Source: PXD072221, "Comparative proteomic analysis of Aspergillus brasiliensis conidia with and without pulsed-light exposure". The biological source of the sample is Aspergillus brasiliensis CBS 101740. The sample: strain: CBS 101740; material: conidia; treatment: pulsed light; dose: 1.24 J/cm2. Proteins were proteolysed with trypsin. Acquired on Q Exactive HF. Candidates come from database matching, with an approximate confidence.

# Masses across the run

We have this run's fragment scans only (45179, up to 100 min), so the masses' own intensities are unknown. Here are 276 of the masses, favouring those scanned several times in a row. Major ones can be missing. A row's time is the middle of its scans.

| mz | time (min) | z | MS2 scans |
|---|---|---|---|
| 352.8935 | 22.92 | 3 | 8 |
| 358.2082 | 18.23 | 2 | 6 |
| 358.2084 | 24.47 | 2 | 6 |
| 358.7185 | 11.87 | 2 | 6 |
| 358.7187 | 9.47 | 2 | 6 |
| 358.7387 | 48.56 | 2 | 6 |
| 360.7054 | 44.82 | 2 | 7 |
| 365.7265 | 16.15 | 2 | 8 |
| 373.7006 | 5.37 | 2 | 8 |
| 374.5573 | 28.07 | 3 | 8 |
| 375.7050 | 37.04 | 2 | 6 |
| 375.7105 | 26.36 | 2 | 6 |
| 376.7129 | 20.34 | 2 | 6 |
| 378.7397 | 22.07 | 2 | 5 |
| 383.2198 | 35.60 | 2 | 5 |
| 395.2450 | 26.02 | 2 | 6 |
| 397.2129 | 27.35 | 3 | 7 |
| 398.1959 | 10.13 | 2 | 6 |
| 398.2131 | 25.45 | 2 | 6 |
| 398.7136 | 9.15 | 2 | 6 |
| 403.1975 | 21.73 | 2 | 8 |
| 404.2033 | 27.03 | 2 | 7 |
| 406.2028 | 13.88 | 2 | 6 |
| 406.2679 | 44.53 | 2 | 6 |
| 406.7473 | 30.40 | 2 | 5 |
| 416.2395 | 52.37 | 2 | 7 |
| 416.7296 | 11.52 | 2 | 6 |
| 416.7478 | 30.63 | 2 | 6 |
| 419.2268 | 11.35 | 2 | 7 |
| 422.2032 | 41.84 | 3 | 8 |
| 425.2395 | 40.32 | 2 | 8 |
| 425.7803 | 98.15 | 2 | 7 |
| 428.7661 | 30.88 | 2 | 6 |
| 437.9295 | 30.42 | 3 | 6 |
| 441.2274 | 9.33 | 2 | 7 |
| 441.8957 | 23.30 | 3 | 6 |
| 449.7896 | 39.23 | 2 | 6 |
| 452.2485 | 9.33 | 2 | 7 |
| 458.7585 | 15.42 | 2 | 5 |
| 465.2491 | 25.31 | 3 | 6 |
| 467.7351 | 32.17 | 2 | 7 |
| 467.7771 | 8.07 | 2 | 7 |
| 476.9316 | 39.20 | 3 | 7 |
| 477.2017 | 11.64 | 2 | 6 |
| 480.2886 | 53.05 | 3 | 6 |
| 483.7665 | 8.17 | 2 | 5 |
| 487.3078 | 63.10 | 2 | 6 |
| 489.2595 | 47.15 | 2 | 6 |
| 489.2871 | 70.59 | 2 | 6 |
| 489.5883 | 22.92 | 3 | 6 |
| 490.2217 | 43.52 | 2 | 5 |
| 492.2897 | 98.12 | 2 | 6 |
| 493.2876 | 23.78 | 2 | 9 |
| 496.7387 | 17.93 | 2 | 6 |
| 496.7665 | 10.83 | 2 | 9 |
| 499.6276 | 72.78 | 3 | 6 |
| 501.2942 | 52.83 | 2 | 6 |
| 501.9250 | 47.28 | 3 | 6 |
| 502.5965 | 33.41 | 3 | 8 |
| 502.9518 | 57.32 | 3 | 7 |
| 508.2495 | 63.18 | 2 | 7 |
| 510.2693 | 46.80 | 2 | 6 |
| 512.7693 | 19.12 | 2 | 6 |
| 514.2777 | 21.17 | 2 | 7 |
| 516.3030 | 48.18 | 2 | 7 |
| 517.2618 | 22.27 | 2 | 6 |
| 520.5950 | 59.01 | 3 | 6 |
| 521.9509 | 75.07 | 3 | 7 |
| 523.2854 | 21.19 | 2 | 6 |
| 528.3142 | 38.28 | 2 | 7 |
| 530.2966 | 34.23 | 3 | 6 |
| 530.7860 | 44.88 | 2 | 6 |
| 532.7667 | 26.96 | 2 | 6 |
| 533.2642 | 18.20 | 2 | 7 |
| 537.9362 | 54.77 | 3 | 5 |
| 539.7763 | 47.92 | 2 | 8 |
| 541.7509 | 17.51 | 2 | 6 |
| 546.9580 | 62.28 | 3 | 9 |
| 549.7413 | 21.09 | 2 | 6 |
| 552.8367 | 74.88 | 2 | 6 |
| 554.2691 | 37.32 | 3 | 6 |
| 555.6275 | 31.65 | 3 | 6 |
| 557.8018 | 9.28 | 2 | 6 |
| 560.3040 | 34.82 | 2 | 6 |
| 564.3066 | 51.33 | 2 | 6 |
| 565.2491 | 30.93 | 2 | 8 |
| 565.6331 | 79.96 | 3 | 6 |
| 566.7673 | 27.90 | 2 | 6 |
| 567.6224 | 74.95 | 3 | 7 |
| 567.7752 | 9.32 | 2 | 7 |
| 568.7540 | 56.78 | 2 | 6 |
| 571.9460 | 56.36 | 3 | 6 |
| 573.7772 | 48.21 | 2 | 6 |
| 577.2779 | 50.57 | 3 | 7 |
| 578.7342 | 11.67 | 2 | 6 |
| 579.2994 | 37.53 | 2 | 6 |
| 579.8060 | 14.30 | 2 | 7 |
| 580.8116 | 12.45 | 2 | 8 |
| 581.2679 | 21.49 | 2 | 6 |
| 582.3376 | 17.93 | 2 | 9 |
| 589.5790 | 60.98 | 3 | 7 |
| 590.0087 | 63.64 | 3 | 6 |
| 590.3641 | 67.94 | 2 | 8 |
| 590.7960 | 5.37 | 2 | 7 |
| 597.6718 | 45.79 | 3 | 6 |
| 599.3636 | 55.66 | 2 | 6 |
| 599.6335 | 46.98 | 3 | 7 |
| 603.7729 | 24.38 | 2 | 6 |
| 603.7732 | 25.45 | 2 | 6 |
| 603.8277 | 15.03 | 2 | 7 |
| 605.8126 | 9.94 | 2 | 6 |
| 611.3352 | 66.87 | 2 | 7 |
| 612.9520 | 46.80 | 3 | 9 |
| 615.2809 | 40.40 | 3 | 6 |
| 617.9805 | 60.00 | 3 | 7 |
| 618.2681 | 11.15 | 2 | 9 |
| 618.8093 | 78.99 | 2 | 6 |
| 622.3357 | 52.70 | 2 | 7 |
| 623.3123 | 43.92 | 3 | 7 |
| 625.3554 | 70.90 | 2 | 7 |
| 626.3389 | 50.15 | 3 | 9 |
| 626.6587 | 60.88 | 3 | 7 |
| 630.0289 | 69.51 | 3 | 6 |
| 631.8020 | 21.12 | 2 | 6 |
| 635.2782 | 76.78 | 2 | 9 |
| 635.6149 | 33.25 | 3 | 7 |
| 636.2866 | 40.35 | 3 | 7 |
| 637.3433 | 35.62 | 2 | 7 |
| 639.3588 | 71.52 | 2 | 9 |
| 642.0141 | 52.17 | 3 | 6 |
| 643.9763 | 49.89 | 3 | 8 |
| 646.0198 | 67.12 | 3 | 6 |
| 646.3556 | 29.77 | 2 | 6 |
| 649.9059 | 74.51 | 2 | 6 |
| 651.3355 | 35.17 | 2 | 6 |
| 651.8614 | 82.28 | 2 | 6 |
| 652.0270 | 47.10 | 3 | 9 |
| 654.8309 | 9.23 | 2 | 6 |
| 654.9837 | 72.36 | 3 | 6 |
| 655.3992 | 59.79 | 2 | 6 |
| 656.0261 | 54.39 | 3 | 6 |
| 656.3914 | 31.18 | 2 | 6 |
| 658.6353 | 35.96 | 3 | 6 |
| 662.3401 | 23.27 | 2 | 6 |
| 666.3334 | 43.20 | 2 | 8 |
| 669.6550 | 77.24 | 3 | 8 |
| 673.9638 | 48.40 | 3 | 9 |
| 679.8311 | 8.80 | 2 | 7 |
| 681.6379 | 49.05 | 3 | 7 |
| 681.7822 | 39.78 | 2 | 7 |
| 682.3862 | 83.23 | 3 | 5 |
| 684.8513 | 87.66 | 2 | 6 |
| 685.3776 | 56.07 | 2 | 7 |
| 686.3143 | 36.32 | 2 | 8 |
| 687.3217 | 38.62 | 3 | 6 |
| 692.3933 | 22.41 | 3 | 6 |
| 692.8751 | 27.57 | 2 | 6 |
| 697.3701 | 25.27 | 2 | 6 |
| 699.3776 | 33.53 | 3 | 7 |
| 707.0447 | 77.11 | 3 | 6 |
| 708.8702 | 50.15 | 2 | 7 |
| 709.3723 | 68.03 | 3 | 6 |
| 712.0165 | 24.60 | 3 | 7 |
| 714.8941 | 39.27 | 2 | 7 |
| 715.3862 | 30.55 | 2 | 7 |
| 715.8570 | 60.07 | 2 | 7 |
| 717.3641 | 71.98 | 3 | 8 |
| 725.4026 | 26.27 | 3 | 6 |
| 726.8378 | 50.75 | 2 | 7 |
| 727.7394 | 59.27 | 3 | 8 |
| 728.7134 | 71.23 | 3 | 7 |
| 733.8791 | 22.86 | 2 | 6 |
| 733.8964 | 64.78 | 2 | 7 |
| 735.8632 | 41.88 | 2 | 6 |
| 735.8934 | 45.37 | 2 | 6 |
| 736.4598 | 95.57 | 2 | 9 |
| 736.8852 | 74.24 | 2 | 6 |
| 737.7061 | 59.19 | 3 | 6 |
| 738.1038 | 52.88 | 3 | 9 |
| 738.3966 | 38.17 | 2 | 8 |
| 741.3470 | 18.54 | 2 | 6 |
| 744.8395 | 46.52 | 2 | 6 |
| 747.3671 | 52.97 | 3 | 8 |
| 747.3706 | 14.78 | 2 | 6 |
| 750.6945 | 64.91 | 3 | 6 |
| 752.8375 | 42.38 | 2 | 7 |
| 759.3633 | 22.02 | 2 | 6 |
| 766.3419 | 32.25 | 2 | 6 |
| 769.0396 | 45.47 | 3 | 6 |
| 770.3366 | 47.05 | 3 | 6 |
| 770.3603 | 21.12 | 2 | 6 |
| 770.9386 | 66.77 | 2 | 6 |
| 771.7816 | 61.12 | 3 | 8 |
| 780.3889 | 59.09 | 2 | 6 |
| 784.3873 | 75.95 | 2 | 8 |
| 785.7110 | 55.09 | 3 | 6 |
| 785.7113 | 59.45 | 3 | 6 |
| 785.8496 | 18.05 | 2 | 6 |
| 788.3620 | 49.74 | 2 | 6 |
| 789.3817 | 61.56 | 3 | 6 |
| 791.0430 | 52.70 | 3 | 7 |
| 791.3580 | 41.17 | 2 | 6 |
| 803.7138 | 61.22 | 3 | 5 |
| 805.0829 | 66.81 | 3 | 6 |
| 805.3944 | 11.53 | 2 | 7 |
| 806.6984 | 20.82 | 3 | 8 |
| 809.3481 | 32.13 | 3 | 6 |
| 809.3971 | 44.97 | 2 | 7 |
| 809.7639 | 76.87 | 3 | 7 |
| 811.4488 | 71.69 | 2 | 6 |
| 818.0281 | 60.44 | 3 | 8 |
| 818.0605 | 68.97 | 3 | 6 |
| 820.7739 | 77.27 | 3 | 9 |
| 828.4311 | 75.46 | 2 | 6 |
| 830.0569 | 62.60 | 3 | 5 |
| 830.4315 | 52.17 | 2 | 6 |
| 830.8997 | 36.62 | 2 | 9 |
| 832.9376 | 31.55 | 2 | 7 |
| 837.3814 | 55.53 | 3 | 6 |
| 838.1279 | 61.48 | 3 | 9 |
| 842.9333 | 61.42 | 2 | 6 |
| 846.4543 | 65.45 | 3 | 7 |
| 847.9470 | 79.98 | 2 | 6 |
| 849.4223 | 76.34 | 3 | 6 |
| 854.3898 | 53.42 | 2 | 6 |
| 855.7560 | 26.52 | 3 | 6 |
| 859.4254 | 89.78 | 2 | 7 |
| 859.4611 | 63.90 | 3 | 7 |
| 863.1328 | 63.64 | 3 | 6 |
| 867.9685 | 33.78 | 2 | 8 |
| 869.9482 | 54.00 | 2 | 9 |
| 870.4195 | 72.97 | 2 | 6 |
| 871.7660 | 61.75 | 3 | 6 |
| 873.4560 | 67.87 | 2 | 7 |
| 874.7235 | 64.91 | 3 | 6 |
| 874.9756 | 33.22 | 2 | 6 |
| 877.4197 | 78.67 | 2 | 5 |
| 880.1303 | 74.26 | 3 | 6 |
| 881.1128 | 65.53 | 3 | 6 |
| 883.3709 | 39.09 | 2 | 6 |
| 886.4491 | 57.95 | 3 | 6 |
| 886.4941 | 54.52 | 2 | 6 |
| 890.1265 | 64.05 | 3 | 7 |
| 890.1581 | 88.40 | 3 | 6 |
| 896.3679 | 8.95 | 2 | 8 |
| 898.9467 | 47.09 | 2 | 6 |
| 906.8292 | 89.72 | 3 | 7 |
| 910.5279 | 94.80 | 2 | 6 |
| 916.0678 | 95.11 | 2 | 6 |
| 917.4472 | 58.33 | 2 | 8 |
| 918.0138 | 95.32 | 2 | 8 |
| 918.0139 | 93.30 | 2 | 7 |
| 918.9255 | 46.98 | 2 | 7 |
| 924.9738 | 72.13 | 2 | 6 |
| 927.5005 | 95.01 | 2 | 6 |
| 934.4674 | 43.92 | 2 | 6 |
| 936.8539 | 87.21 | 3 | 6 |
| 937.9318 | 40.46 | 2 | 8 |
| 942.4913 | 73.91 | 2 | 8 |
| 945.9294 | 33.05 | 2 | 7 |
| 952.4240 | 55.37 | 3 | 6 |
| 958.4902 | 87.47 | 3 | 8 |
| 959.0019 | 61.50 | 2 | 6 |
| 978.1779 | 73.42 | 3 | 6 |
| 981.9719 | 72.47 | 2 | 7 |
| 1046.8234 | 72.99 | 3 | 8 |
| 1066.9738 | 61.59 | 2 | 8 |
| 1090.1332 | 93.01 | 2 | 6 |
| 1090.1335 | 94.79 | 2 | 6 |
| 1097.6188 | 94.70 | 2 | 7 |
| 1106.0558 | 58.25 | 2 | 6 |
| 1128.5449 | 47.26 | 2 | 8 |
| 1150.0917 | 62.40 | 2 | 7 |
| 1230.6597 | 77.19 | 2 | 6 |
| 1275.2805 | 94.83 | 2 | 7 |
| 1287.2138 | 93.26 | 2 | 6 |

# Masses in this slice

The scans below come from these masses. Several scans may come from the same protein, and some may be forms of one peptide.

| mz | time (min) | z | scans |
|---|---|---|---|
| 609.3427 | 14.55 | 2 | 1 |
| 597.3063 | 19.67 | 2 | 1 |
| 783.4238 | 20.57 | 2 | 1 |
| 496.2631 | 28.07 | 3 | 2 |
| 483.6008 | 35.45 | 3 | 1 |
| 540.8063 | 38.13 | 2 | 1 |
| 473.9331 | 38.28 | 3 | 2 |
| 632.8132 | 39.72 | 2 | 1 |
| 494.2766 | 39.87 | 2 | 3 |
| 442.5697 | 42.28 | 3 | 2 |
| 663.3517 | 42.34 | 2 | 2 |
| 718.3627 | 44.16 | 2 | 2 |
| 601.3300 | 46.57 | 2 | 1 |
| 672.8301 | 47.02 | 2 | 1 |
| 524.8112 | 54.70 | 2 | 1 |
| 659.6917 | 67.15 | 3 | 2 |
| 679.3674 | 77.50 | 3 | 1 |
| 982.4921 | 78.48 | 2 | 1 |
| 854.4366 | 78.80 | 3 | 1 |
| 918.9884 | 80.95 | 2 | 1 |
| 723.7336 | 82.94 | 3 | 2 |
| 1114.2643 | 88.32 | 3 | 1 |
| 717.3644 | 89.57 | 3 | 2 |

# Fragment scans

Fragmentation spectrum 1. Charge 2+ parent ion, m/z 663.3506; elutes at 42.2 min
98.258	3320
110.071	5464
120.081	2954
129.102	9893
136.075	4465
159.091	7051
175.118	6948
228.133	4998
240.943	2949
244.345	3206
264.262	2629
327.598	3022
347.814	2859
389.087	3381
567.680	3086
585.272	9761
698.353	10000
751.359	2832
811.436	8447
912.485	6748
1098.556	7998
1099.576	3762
Sequence: INWTIIGHSER
Est. probability: 99%
Competing matches: none found
From: Triosephosphate isomerase (ASPBRDRAFT_165916, A0A1L9UZR2)
What each peak is: imm(H) (110.071) | imm(W) (159.091) | y1 (175.118) | b2 (228.133) | y5 (585.272) | y6 (698.353) | y7 (811.436) | y8 (912.485) | y9 (1098.556)

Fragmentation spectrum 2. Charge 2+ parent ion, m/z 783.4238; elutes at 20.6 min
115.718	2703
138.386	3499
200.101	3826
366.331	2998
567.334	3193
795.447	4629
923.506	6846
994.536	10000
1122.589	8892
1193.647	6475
Sequence: VATTAQAQEVHAAIR
Est. probability: 90%
Competing matches: none found
From: Triosephosphate isomerase (ASPBRDRAFT_165916, A0A1L9UZR2)
What each peak is: internal-AQ (200.101) | y5 (567.334) | y7 (795.447) | y8 (923.506) | y9 (994.536) | y10 (1122.589) | y11 (1193.647)

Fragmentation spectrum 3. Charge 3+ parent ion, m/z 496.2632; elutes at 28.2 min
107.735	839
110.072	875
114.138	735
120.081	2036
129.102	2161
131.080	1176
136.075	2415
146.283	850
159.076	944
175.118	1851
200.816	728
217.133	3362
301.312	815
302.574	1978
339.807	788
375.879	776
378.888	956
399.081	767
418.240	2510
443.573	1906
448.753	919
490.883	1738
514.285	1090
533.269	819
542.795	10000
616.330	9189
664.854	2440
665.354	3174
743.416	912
Sequence: ASPFGGARPIDTAAR
Est. probability: 99%
Competing matches: none found
From: RRM domain-containing protein (ASPBRDRAFT_59357, A0A1L9U5H6)
What each peak is: imm(F) (120.081) | a2 (131.080) | b2 (159.076) | y1 (175.118) | y4 (418.240) | y13+++ (443.573) | y10++ (514.285) | y5 (533.269) | y11++ (542.795) | y12++ (616.330) | y13++ (664.854) | y13++ iso1 (665.354)

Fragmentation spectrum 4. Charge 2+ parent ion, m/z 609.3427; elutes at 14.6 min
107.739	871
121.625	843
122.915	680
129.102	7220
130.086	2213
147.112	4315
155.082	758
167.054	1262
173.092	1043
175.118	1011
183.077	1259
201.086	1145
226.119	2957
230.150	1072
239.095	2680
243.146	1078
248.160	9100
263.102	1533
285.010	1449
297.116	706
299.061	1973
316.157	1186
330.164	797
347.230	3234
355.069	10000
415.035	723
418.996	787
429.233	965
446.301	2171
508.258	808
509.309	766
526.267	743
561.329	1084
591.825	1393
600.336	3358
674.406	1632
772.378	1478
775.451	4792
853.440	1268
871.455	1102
Sequence: EANKTIDVVTK
Est. probability: 99%
Competing matches: none found
From: Triosephosphate isomerase (ASPBRDRAFT_165916, A0A1L9UZR2)
What each peak is: y1-H2O (129.102) | y1-NH3 (130.086) | y1 (147.112) | a2 (173.092) | b2-H2O (183.077) | b2 (201.086) | y2-H2O (230.150) | internal-NK (243.146) | y2 (248.160) | b3-H2O (297.116) | internal-TID (330.164) | y3 (347.230) | internal-TIDV (429.233) | y4 (446.301) | y9++ (509.309) | b5-H2O (526.267) | y5 (561.329) | prec-H2O++ (600.336) | y6 (674.406) | b7 (772.378) | y7 (775.451) | b8-H2O (853.440) | b8 (871.455)

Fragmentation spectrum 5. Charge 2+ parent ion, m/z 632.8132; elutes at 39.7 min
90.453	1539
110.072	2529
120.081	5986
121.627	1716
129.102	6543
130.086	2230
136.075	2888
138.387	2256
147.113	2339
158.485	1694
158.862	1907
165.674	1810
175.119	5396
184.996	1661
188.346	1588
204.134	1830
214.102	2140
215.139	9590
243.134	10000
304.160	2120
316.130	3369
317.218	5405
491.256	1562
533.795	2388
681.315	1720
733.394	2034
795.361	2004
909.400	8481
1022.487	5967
Sequence: IEINNTFEER
Est. probability: 99%
Competing matches: none found
From: Vacuolar ATP synthase subunit E (ASPBRDRAFT_645498, A0A1L9UE29)
What each peak is: imm(F) (120.081) | y1 (175.119) | a2 (215.139) | b2 (243.134) | y2 (304.160) | y5 (681.315) | y6 (795.361) | y7 (909.400) | y8 (1022.487)

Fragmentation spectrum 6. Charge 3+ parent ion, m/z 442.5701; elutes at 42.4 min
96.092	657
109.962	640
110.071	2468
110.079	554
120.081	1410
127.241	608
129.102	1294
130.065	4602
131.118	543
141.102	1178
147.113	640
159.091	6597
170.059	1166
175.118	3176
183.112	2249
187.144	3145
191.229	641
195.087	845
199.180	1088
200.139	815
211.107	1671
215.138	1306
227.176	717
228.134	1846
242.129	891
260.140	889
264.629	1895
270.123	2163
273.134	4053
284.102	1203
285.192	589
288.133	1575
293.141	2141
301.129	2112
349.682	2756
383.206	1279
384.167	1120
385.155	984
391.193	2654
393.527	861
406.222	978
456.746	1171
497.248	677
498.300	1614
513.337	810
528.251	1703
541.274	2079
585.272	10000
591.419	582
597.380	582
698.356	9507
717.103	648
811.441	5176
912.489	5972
The same neutral mass as scan 1, in a different charge state and at about the same time. Shared peaks include scan 1's b2, y1, y5, y6, y7 and y8.
Sequence: INWTIIGHSER
Est. probability: 99%
Competing matches: none found
From: Triosephosphate isomerase (ASPBRDRAFT_165916, A0A1L9UZR2)
What each peak is: imm(H) (110.071) | imm(W) (159.091) | y1 (175.118) | internal-TI-CO (187.144) | internal-GH (195.087) | internal-II-CO (199.180) | a2 (200.139) | b2-NH3 (211.107) | internal-TI (215.138) | internal-II (227.176) | b2 (228.134) | internal-WT-CO (260.140) | y4++ (264.629) | internal-WT-H2O (270.123) | internal-NW-CO (273.134) | internal-WT (288.133) | y5++ (293.141) | internal-NW (301.129) | y6++ (349.682) | y3 (391.193) | y7++ (406.222) | y8++ (456.746) | b4-H2O (497.248) | y4 (528.251) | y9-NH3++ (541.274) | y5 (585.272) | y6 (698.356) | y7 (811.441) | y8 (912.489)

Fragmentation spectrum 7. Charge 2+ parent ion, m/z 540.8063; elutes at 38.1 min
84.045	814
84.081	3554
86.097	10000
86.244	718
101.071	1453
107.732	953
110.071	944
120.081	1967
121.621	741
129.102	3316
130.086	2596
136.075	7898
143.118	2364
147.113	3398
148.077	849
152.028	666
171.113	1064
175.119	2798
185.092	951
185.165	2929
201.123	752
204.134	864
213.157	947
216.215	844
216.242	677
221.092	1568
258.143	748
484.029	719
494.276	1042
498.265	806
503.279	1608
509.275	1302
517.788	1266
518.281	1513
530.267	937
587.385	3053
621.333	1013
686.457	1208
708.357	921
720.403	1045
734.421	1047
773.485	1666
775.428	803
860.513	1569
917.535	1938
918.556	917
Sequence: YGSSVTVLVR
Est. probability: 99%
Competing matches: none found
From: Thioredoxin reductase (ASPBRDRAFT_52707, A0A1L9UT07)
What each peak is: imm(L/I) (86.097) | imm(Y) (136.075) | y1 (175.119) | b2 (221.092) | y5 (587.385) | y6 (686.457) | y7 (773.485) | y8 (860.513) | y9 (917.535)

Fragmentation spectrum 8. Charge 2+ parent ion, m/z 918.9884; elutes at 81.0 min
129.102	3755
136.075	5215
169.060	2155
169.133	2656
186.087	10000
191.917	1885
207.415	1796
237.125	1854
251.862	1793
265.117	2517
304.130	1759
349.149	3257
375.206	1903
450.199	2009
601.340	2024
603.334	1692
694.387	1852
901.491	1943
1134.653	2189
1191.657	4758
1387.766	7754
Sequence: GQYTPVGAYLAIDEIVK
Est. probability: 90%
Competing matches: none found
From: Pyruvate carboxylase (ASPBRDRAFT_127560, A0A1L9UI34)
What each peak is: y1-H2O (129.102) | imm(Y) (136.075) | b2-NH3 (169.060) | b2 (186.087) | internal-YT (265.117) | b3 (349.149) | b4 (450.199) | y5 (603.334) | y13++ (694.387) | y10 (1134.653) | y11 (1191.657) | y13 (1387.766)

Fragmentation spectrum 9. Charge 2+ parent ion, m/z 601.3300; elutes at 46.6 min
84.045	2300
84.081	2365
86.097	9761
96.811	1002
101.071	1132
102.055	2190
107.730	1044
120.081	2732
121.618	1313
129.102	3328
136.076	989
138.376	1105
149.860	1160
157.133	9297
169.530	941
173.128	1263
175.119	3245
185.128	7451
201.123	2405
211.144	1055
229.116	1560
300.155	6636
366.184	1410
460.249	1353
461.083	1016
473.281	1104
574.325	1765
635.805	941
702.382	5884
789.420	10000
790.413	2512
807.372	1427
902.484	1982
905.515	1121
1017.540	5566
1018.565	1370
Sequence: ALDLSGATLQGR
Est. probability: 99%
Competing matches: none found
From: RRM domain-containing protein (ASPBRDRAFT_59357, A0A1L9U5H6)
What each peak is: imm(Q-NH3) (84.045) | imm(L/I) (86.097) | imm(Q) (101.071) | a2 (157.133) | internal-LS-CO (173.128) | y1 (175.119) | b2 (185.128) | internal-LS (201.123) | internal-LD (229.116) | b3 (300.155) | y4 (473.281) | y5 (574.325) | y7 (702.382) | y8 (789.420)

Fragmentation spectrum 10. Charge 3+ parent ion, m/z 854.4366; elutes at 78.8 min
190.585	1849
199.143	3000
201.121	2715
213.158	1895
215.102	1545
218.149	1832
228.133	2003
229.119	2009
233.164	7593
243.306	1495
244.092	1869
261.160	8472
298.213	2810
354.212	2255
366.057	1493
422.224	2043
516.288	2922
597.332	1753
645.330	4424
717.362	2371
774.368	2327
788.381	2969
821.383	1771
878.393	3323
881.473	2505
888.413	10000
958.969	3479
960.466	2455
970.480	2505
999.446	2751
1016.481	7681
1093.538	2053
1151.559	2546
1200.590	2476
Sequence: FIVGIDPQKFTDALQNEEVQNR
Est. probability: 90%
Competing matches: none found
From: alpha,alpha-trehalose-phosphate synthase (UDP-forming) (ASPBRDRAFT_36148, A0A1L9UZJ7)
What each peak is: internal-ID-CO (201.121) | internal-IV (213.158) | internal-VQ (228.133) | internal-ID (229.119) | a2 (233.164) | internal-NE (244.092) | b2 (261.160) | internal-PQK (354.212) | y4 (516.288) | y5 (645.330) | y6 (774.368) | y7 (888.413) | y16++ (958.969) | y8-NH3 (999.446) | y8 (1016.481) | y10 (1200.590)

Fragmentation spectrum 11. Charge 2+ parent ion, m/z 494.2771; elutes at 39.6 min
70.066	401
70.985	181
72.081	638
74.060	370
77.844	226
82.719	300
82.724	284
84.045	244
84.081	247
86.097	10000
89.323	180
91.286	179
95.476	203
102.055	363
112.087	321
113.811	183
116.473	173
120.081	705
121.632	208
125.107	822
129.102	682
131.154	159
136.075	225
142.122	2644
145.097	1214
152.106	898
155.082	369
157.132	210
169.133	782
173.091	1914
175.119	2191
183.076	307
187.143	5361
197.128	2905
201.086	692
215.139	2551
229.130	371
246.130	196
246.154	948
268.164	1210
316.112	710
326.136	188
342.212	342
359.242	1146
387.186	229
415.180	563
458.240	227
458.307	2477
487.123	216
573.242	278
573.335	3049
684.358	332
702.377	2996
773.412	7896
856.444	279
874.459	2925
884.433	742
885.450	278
Sequence: LTAEDVIAR
Est. probability: 99%
Competing matches: none found
From: Pyruvate carboxylase (ASPBRDRAFT_127560, A0A1L9UI34)
What each peak is: imm(V) (72.081) | imm(T) (74.060) | imm(E-H2O) (84.045) | imm(L/I) (86.097) | imm(E) (102.055) | imm(R-NH3) (112.087) | internal-TA-CO (145.097) | internal-TA-H2O (155.082) | internal-TA (173.091) | y1 (175.119) | internal-AE-H2O (183.076) | a2 (187.143) | b2-H2O (197.128) | internal-AE (201.086) | b2 (215.139) | y2-NH3 (229.130) | y2 (246.154) | b3-H2O (268.164) | internal-AED (316.112) | y3-NH3 (342.212) | y3 (359.242) | internal-AEDV (415.180) | y4 (458.307) | y5 (573.335) | y6-H2O (684.358) | y6 (702.377) | y7 (773.412) | y8-H2O (856.444) | y8 (874.459)

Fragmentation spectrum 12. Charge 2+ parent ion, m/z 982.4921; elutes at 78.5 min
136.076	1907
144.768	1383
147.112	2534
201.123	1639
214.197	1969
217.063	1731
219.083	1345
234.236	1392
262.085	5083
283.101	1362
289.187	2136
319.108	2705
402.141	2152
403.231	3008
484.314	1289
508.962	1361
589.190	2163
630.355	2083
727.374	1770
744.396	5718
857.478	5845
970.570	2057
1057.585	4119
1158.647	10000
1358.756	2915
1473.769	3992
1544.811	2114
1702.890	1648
Sequence: M(+15.99)NGTADSITSIINNLNAAK
Est. probability: 99%
Competing matches: none found
From: Triosephosphate isomerase (ASPBRDRAFT_165916, A0A1L9UZR2)
What each peak is: y1 (147.112) | y2-NH3 (201.123) | b2 (262.085) | y3 (289.187) | b3 (319.108) | b4-H2O (402.141) | y4 (403.231) | b6-NH3 (589.190) | y6 (630.355) | y7-NH3 (727.374) | y7 (744.396) | y8 (857.478) | y9 (970.570) | y10 (1057.585) | y11 (1158.647) | y13 (1358.756) | y14 (1473.769) | y15 (1544.811) | y17 (1702.890)

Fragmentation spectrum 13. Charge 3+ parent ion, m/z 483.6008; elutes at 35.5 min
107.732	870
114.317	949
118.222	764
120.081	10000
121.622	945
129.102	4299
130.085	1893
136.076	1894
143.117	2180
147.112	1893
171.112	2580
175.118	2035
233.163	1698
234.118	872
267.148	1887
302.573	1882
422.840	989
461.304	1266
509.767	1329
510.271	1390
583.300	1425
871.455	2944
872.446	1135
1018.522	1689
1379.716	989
Sequence: IGLFFGDTHSVKK
Est. probability: 99%
Competing matches: none found
From: PCI domain-containing protein (ASPBRDRAFT_190948, A0A1L9V1I8)
What each peak is: imm(F) (120.081) | y1-H2O (129.102) | y1-NH3 (130.085) | a2 (143.117) | y1 (147.112) | b2 (171.112) | y4 (461.304) | y9++ (509.767) | y9++ iso1 (510.271) | y10++ (583.300) | y8 (871.455) | y9 (1018.522)

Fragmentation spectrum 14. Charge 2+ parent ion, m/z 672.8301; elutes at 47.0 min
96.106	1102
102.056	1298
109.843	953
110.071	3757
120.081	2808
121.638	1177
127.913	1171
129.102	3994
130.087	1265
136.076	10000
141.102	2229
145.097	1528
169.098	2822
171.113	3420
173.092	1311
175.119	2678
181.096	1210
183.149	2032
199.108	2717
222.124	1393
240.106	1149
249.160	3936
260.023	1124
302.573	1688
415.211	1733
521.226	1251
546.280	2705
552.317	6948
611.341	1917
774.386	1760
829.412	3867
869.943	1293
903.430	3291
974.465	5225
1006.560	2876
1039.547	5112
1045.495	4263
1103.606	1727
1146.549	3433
Sequence: TPTAAELDNAWR
Est. probability: 99%
Competing matches: none found
From: RRM domain-containing protein (ASPBRDRAFT_59357, A0A1L9U5H6)
What each peak is: imm(E) (102.056) | a2 (171.113) | y1 (175.119) | b2-H2O (181.096) | b2 (199.108) | y3-NH3 (415.211) | y4 (546.280) | y6 (774.386) | y7 (903.430) | y8 (974.465) | y9 (1045.495) | y10 (1146.549)

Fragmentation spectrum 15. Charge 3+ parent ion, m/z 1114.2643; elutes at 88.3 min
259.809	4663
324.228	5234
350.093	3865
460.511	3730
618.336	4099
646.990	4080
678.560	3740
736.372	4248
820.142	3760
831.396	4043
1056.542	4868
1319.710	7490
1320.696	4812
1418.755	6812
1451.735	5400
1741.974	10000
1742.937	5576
Sequence: SGGVKDDITEENILQPLLVSTSAIELAAETVK
Est. probability: 60%
Competing matches: none found
From: T-complex protein 1 subunit delta (ASPBRDRAFT_116830, A0A1L9UVB0), if the peptide is right
What each peak is: y6 (618.336) | b14++ (736.372) | y13 (1319.710) | y14 (1418.755) | y17 (1741.974)

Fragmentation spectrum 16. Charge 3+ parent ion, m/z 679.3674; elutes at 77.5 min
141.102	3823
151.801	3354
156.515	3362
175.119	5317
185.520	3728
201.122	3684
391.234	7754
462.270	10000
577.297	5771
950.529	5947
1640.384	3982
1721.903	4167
Sequence: QGPLKTDQAFFLIDAPFK
Est. probability: 60%
Competing matches: none found
From: Ribose-5-phosphate isomerase (ASPBRDRAFT_36695, A0A1L9V0L3), if the peptide is right
What each peak is: y3 (391.234) | y4 (462.270) | y5 (577.297) | y8 (950.529)

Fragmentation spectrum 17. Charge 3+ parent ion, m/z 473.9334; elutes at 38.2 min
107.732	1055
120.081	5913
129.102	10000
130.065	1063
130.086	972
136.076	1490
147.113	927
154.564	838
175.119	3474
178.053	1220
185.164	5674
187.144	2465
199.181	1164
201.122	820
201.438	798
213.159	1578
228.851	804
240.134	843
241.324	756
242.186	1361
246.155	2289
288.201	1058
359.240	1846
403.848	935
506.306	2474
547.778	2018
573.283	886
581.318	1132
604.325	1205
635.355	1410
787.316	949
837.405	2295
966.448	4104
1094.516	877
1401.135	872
Sequence: VILKESDEFIAR
Est. probability: 99%
Competing matches: none found
From: Triosephosphate isomerase (ASPBRDRAFT_165916, A0A1L9UZR2)
What each peak is: imm(F) (120.081) | y1 (175.119) | a2 (185.164) | b2 (213.159) | internal-LK (242.186) | y2 (246.155) | y3 (359.240) | y4 (506.306) | y9++ (547.778) | y10++ (604.325) | y5 (635.355) | y7 (837.405) | y8 (966.448)

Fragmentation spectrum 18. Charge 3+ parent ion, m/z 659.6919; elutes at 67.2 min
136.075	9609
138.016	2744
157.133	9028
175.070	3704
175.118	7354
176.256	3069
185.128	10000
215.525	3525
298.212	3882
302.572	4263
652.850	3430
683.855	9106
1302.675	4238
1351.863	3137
Sequence: ALIAGGGAPEIEIAHALAM(+15.99)R
Est. probability: 60%
Competing matches: none found
From: T-complex protein 1 subunit delta (ASPBRDRAFT_116830, A0A1L9UVB0), if the peptide is right
What each peak is: a2 (157.133) | y1 (175.118) | b2 (185.128) | b3 (298.212) | y12++ (683.855)

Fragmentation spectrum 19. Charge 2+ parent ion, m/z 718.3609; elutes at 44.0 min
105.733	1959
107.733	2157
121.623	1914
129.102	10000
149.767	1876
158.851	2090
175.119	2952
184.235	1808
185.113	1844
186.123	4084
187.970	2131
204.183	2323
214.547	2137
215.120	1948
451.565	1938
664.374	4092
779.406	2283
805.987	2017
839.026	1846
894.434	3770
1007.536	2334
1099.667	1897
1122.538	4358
Sequence: GKQDLDDFLQTR
Est. probability: 99%
Competing matches: none found
From: Amidase domain-containing protein (ASPBRDRAFT_138510, A0A1L9U3M9)
What each peak is: y1 (175.119) | b2 (186.123) | y5 (664.374) | y6 (779.406) | y7 (894.434) | y9 (1122.538)

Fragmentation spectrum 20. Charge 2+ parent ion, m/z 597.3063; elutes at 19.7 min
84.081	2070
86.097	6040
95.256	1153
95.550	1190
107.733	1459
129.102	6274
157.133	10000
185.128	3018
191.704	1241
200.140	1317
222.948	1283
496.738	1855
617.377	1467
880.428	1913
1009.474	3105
Sequence: AIEEAEKEFK
Est. probability: 60%
Competing matches: none found
From: Vacuolar ATP synthase subunit E (ASPBRDRAFT_645498, A0A1L9UE29), if the peptide is right
What each peak is: imm(K-NH3) (84.081) | imm(L/I) (86.097) | y1-H2O (129.102) | a2 (157.133) | b2 (185.128) | y8-NH3++ (496.738) | y7 (880.428) | y8 (1009.474)

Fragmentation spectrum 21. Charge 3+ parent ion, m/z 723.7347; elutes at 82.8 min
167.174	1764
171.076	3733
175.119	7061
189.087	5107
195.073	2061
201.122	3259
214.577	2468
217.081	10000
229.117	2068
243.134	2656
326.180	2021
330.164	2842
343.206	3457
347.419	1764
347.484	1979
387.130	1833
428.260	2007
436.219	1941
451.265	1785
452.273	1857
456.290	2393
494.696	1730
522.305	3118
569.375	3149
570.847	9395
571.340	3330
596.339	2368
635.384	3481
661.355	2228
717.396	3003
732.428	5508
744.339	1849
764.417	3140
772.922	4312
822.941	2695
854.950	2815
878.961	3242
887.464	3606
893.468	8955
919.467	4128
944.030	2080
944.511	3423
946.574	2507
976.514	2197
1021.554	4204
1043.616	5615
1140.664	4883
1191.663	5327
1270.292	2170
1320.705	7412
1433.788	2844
Sequence: LDESAEVVVSPPTLYLLPAR
Est. probability: 99%
Competing matches: none found
From: Triosephosphate isomerase (ASPBRDRAFT_165916, A0A1L9UZR2)
What each peak is: y1 (175.119) | a2 (201.122) | b2 (229.117) | y3-NH3 (326.180) | a3 (330.164) | y3 (343.206) | y4 (456.290) | y5 (569.375) | y10++ (570.847) | y6 (732.428) | b7 (744.339) | y8 (946.574) | y9 (1043.616) | y10 (1140.664)
Probably mixed in: TDLEM(+15.99)QIEGLKEELAYLR [z=3] - b2 (217.081) | y3 (451.265) | y4 (522.305) | y5 (635.384) | y7 (893.468) | y10 (1191.663) | y11 (1320.705) | y12 (1433.788)

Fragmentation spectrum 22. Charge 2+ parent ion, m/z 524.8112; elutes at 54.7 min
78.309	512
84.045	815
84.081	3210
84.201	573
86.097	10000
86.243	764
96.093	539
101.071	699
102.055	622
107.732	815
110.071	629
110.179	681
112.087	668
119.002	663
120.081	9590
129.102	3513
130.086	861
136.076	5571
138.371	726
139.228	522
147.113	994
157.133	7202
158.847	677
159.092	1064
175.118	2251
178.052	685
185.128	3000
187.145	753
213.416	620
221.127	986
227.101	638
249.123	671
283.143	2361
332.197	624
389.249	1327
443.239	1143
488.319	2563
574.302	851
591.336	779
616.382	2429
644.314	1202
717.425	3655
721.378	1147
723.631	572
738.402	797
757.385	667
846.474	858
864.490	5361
Sequence: ALFTQVLTR
Est. probability: 99%
Competing matches: none found
From: Amidase domain-containing protein (ASPBRDRAFT_138510, A0A1L9U3M9)
What each peak is: imm(Q-NH3) (84.045) | imm(L/I) (86.097) | imm(Q) (101.071) | imm(R-NH3) (112.087) | imm(F) (120.081) | a2 (157.133) | y1 (175.118) | b2 (185.128) | internal-FT-CO (221.127) | internal-FT (249.123) | b3 (332.197) | y3 (389.249) | y4 (488.319) | y5 (616.382) | y6 (717.425) | y7-H2O (846.474) | y7 (864.490)

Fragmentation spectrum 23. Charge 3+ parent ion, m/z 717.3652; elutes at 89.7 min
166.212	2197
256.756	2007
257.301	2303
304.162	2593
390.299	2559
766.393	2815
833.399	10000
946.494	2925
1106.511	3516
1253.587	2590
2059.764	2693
Sequence: AAIDGGLSVIFC(+57.02)IGETLEER
Est. probability: 90%
Competing matches: none found
From: Triosephosphate isomerase (ASPBRDRAFT_165916, A0A1L9UZR2)
What each peak is: y2 (304.162) | y7 (833.399) | y8 (946.494) | y9 (1106.511) | y10 (1253.587)

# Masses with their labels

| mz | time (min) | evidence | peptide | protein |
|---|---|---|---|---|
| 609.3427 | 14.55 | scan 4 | EANKTIDVVTK | Triosephosphate isomerase (A0A1L9UZR2) |
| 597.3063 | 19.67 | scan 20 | AIEEAEKEFK (uncertain) | Vacuolar ATP synthase subunit E (A0A1L9UE29), if the peptide is right |
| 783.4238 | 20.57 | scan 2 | VATTAQAQEVHAAIR | Triosephosphate isomerase (A0A1L9UZR2) |
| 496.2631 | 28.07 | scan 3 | ASPFGGARPIDTAAR | RRM domain-containing protein (A0A1L9U5H6) |
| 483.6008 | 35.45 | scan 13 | IGLFFGDTHSVKK | PCI domain-containing protein (A0A1L9V1I8) |
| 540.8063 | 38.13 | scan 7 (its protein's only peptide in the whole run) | YGSSVTVLVR | Thioredoxin reductase (A0A1L9UT07) (rests on one peptide) |
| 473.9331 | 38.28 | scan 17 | VILKESDEFIAR | Triosephosphate isomerase (A0A1L9UZR2) |
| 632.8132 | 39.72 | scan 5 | IEINNTFEER | Vacuolar ATP synthase subunit E (A0A1L9UE29) |
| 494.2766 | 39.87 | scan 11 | LTAEDVIAR | Pyruvate carboxylase (A0A1L9UI34) |
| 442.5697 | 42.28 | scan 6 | INWTIIGHSER | Triosephosphate isomerase (A0A1L9UZR2) |
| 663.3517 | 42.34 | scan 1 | INWTIIGHSER | Triosephosphate isomerase (A0A1L9UZR2) |
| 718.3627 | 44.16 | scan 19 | GKQDLDDFLQTR | Amidase domain-containing protein (A0A1L9U3M9) |
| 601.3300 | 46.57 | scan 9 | ALDLSGATLQGR | RRM domain-containing protein (A0A1L9U5H6) |
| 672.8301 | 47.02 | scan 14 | TPTAAELDNAWR | RRM domain-containing protein (A0A1L9U5H6) |
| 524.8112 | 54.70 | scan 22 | ALFTQVLTR | Amidase domain-containing protein (A0A1L9U3M9) |
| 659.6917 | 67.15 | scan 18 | ALIAGGGAPEIEIAHALAM(+15.99)R (uncertain) | T-complex protein 1 subunit delta (A0A1L9UVB0), if the peptide is right |
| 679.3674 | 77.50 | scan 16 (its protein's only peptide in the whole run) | QGPLKTDQAFFLIDAPFK (uncertain) | Ribose-5-phosphate isomerase (A0A1L9V0L3), if the peptide is right (rests on one peptide) |
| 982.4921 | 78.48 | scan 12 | M(+15.99)NGTADSITSIINNLNAAK | Triosephosphate isomerase (A0A1L9UZR2) |
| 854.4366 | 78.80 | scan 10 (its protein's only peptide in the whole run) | FIVGIDPQKFTDALQNEEVQNR | alpha,alpha-trehalose-phosphate synthase (UDP-forming) (A0A1L9UZJ7) (rests on one peptide) |
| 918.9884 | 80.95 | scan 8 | GQYTPVGAYLAIDEIVK | Pyruvate carboxylase (A0A1L9UI34) |
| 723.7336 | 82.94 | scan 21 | LDESAEVVVSPPTLYLLPAR | Triosephosphate isomerase (A0A1L9UZR2) |
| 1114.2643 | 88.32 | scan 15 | SGGVKDDITEENILQPLLVSTSAIELAAETVK (uncertain) | T-complex protein 1 subunit delta (A0A1L9UVB0), if the peptide is right |
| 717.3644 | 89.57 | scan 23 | AAIDGGLSVIFC(+57.02)IGETLEER | Triosephosphate isomerase (A0A1L9UZR2) |

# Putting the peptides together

- Scans 1, 2, 4, 6, 12, 17, 21 and 23: 7 peptides of Triosephosphate isomerase (ASPBRDRAFT_165916, A0A1L9UZR2). These scans cover residues 13-51, 87-97, 99-110, 114-144 and 176-190 of its 249 residues.
- Scans 3, 9 and 14: 3 peptides of RRM domain-containing protein (ASPBRDRAFT_59357, A0A1L9U5H6). These scans cover residues 136-147, 275-286 and 339-353 of its 496 residues.
- Scans 8 and 11: 2 peptides of Pyruvate carboxylase (ASPBRDRAFT_127560, A0A1L9UI34). These scans cover residues 94-110 and 938-946 of its 1192 residues.
- Scans 19 and 22: 2 peptides of Amidase domain-containing protein (ASPBRDRAFT_138510, A0A1L9U3M9). These scans cover residues 280-288 and 319-330 of its 475 residues.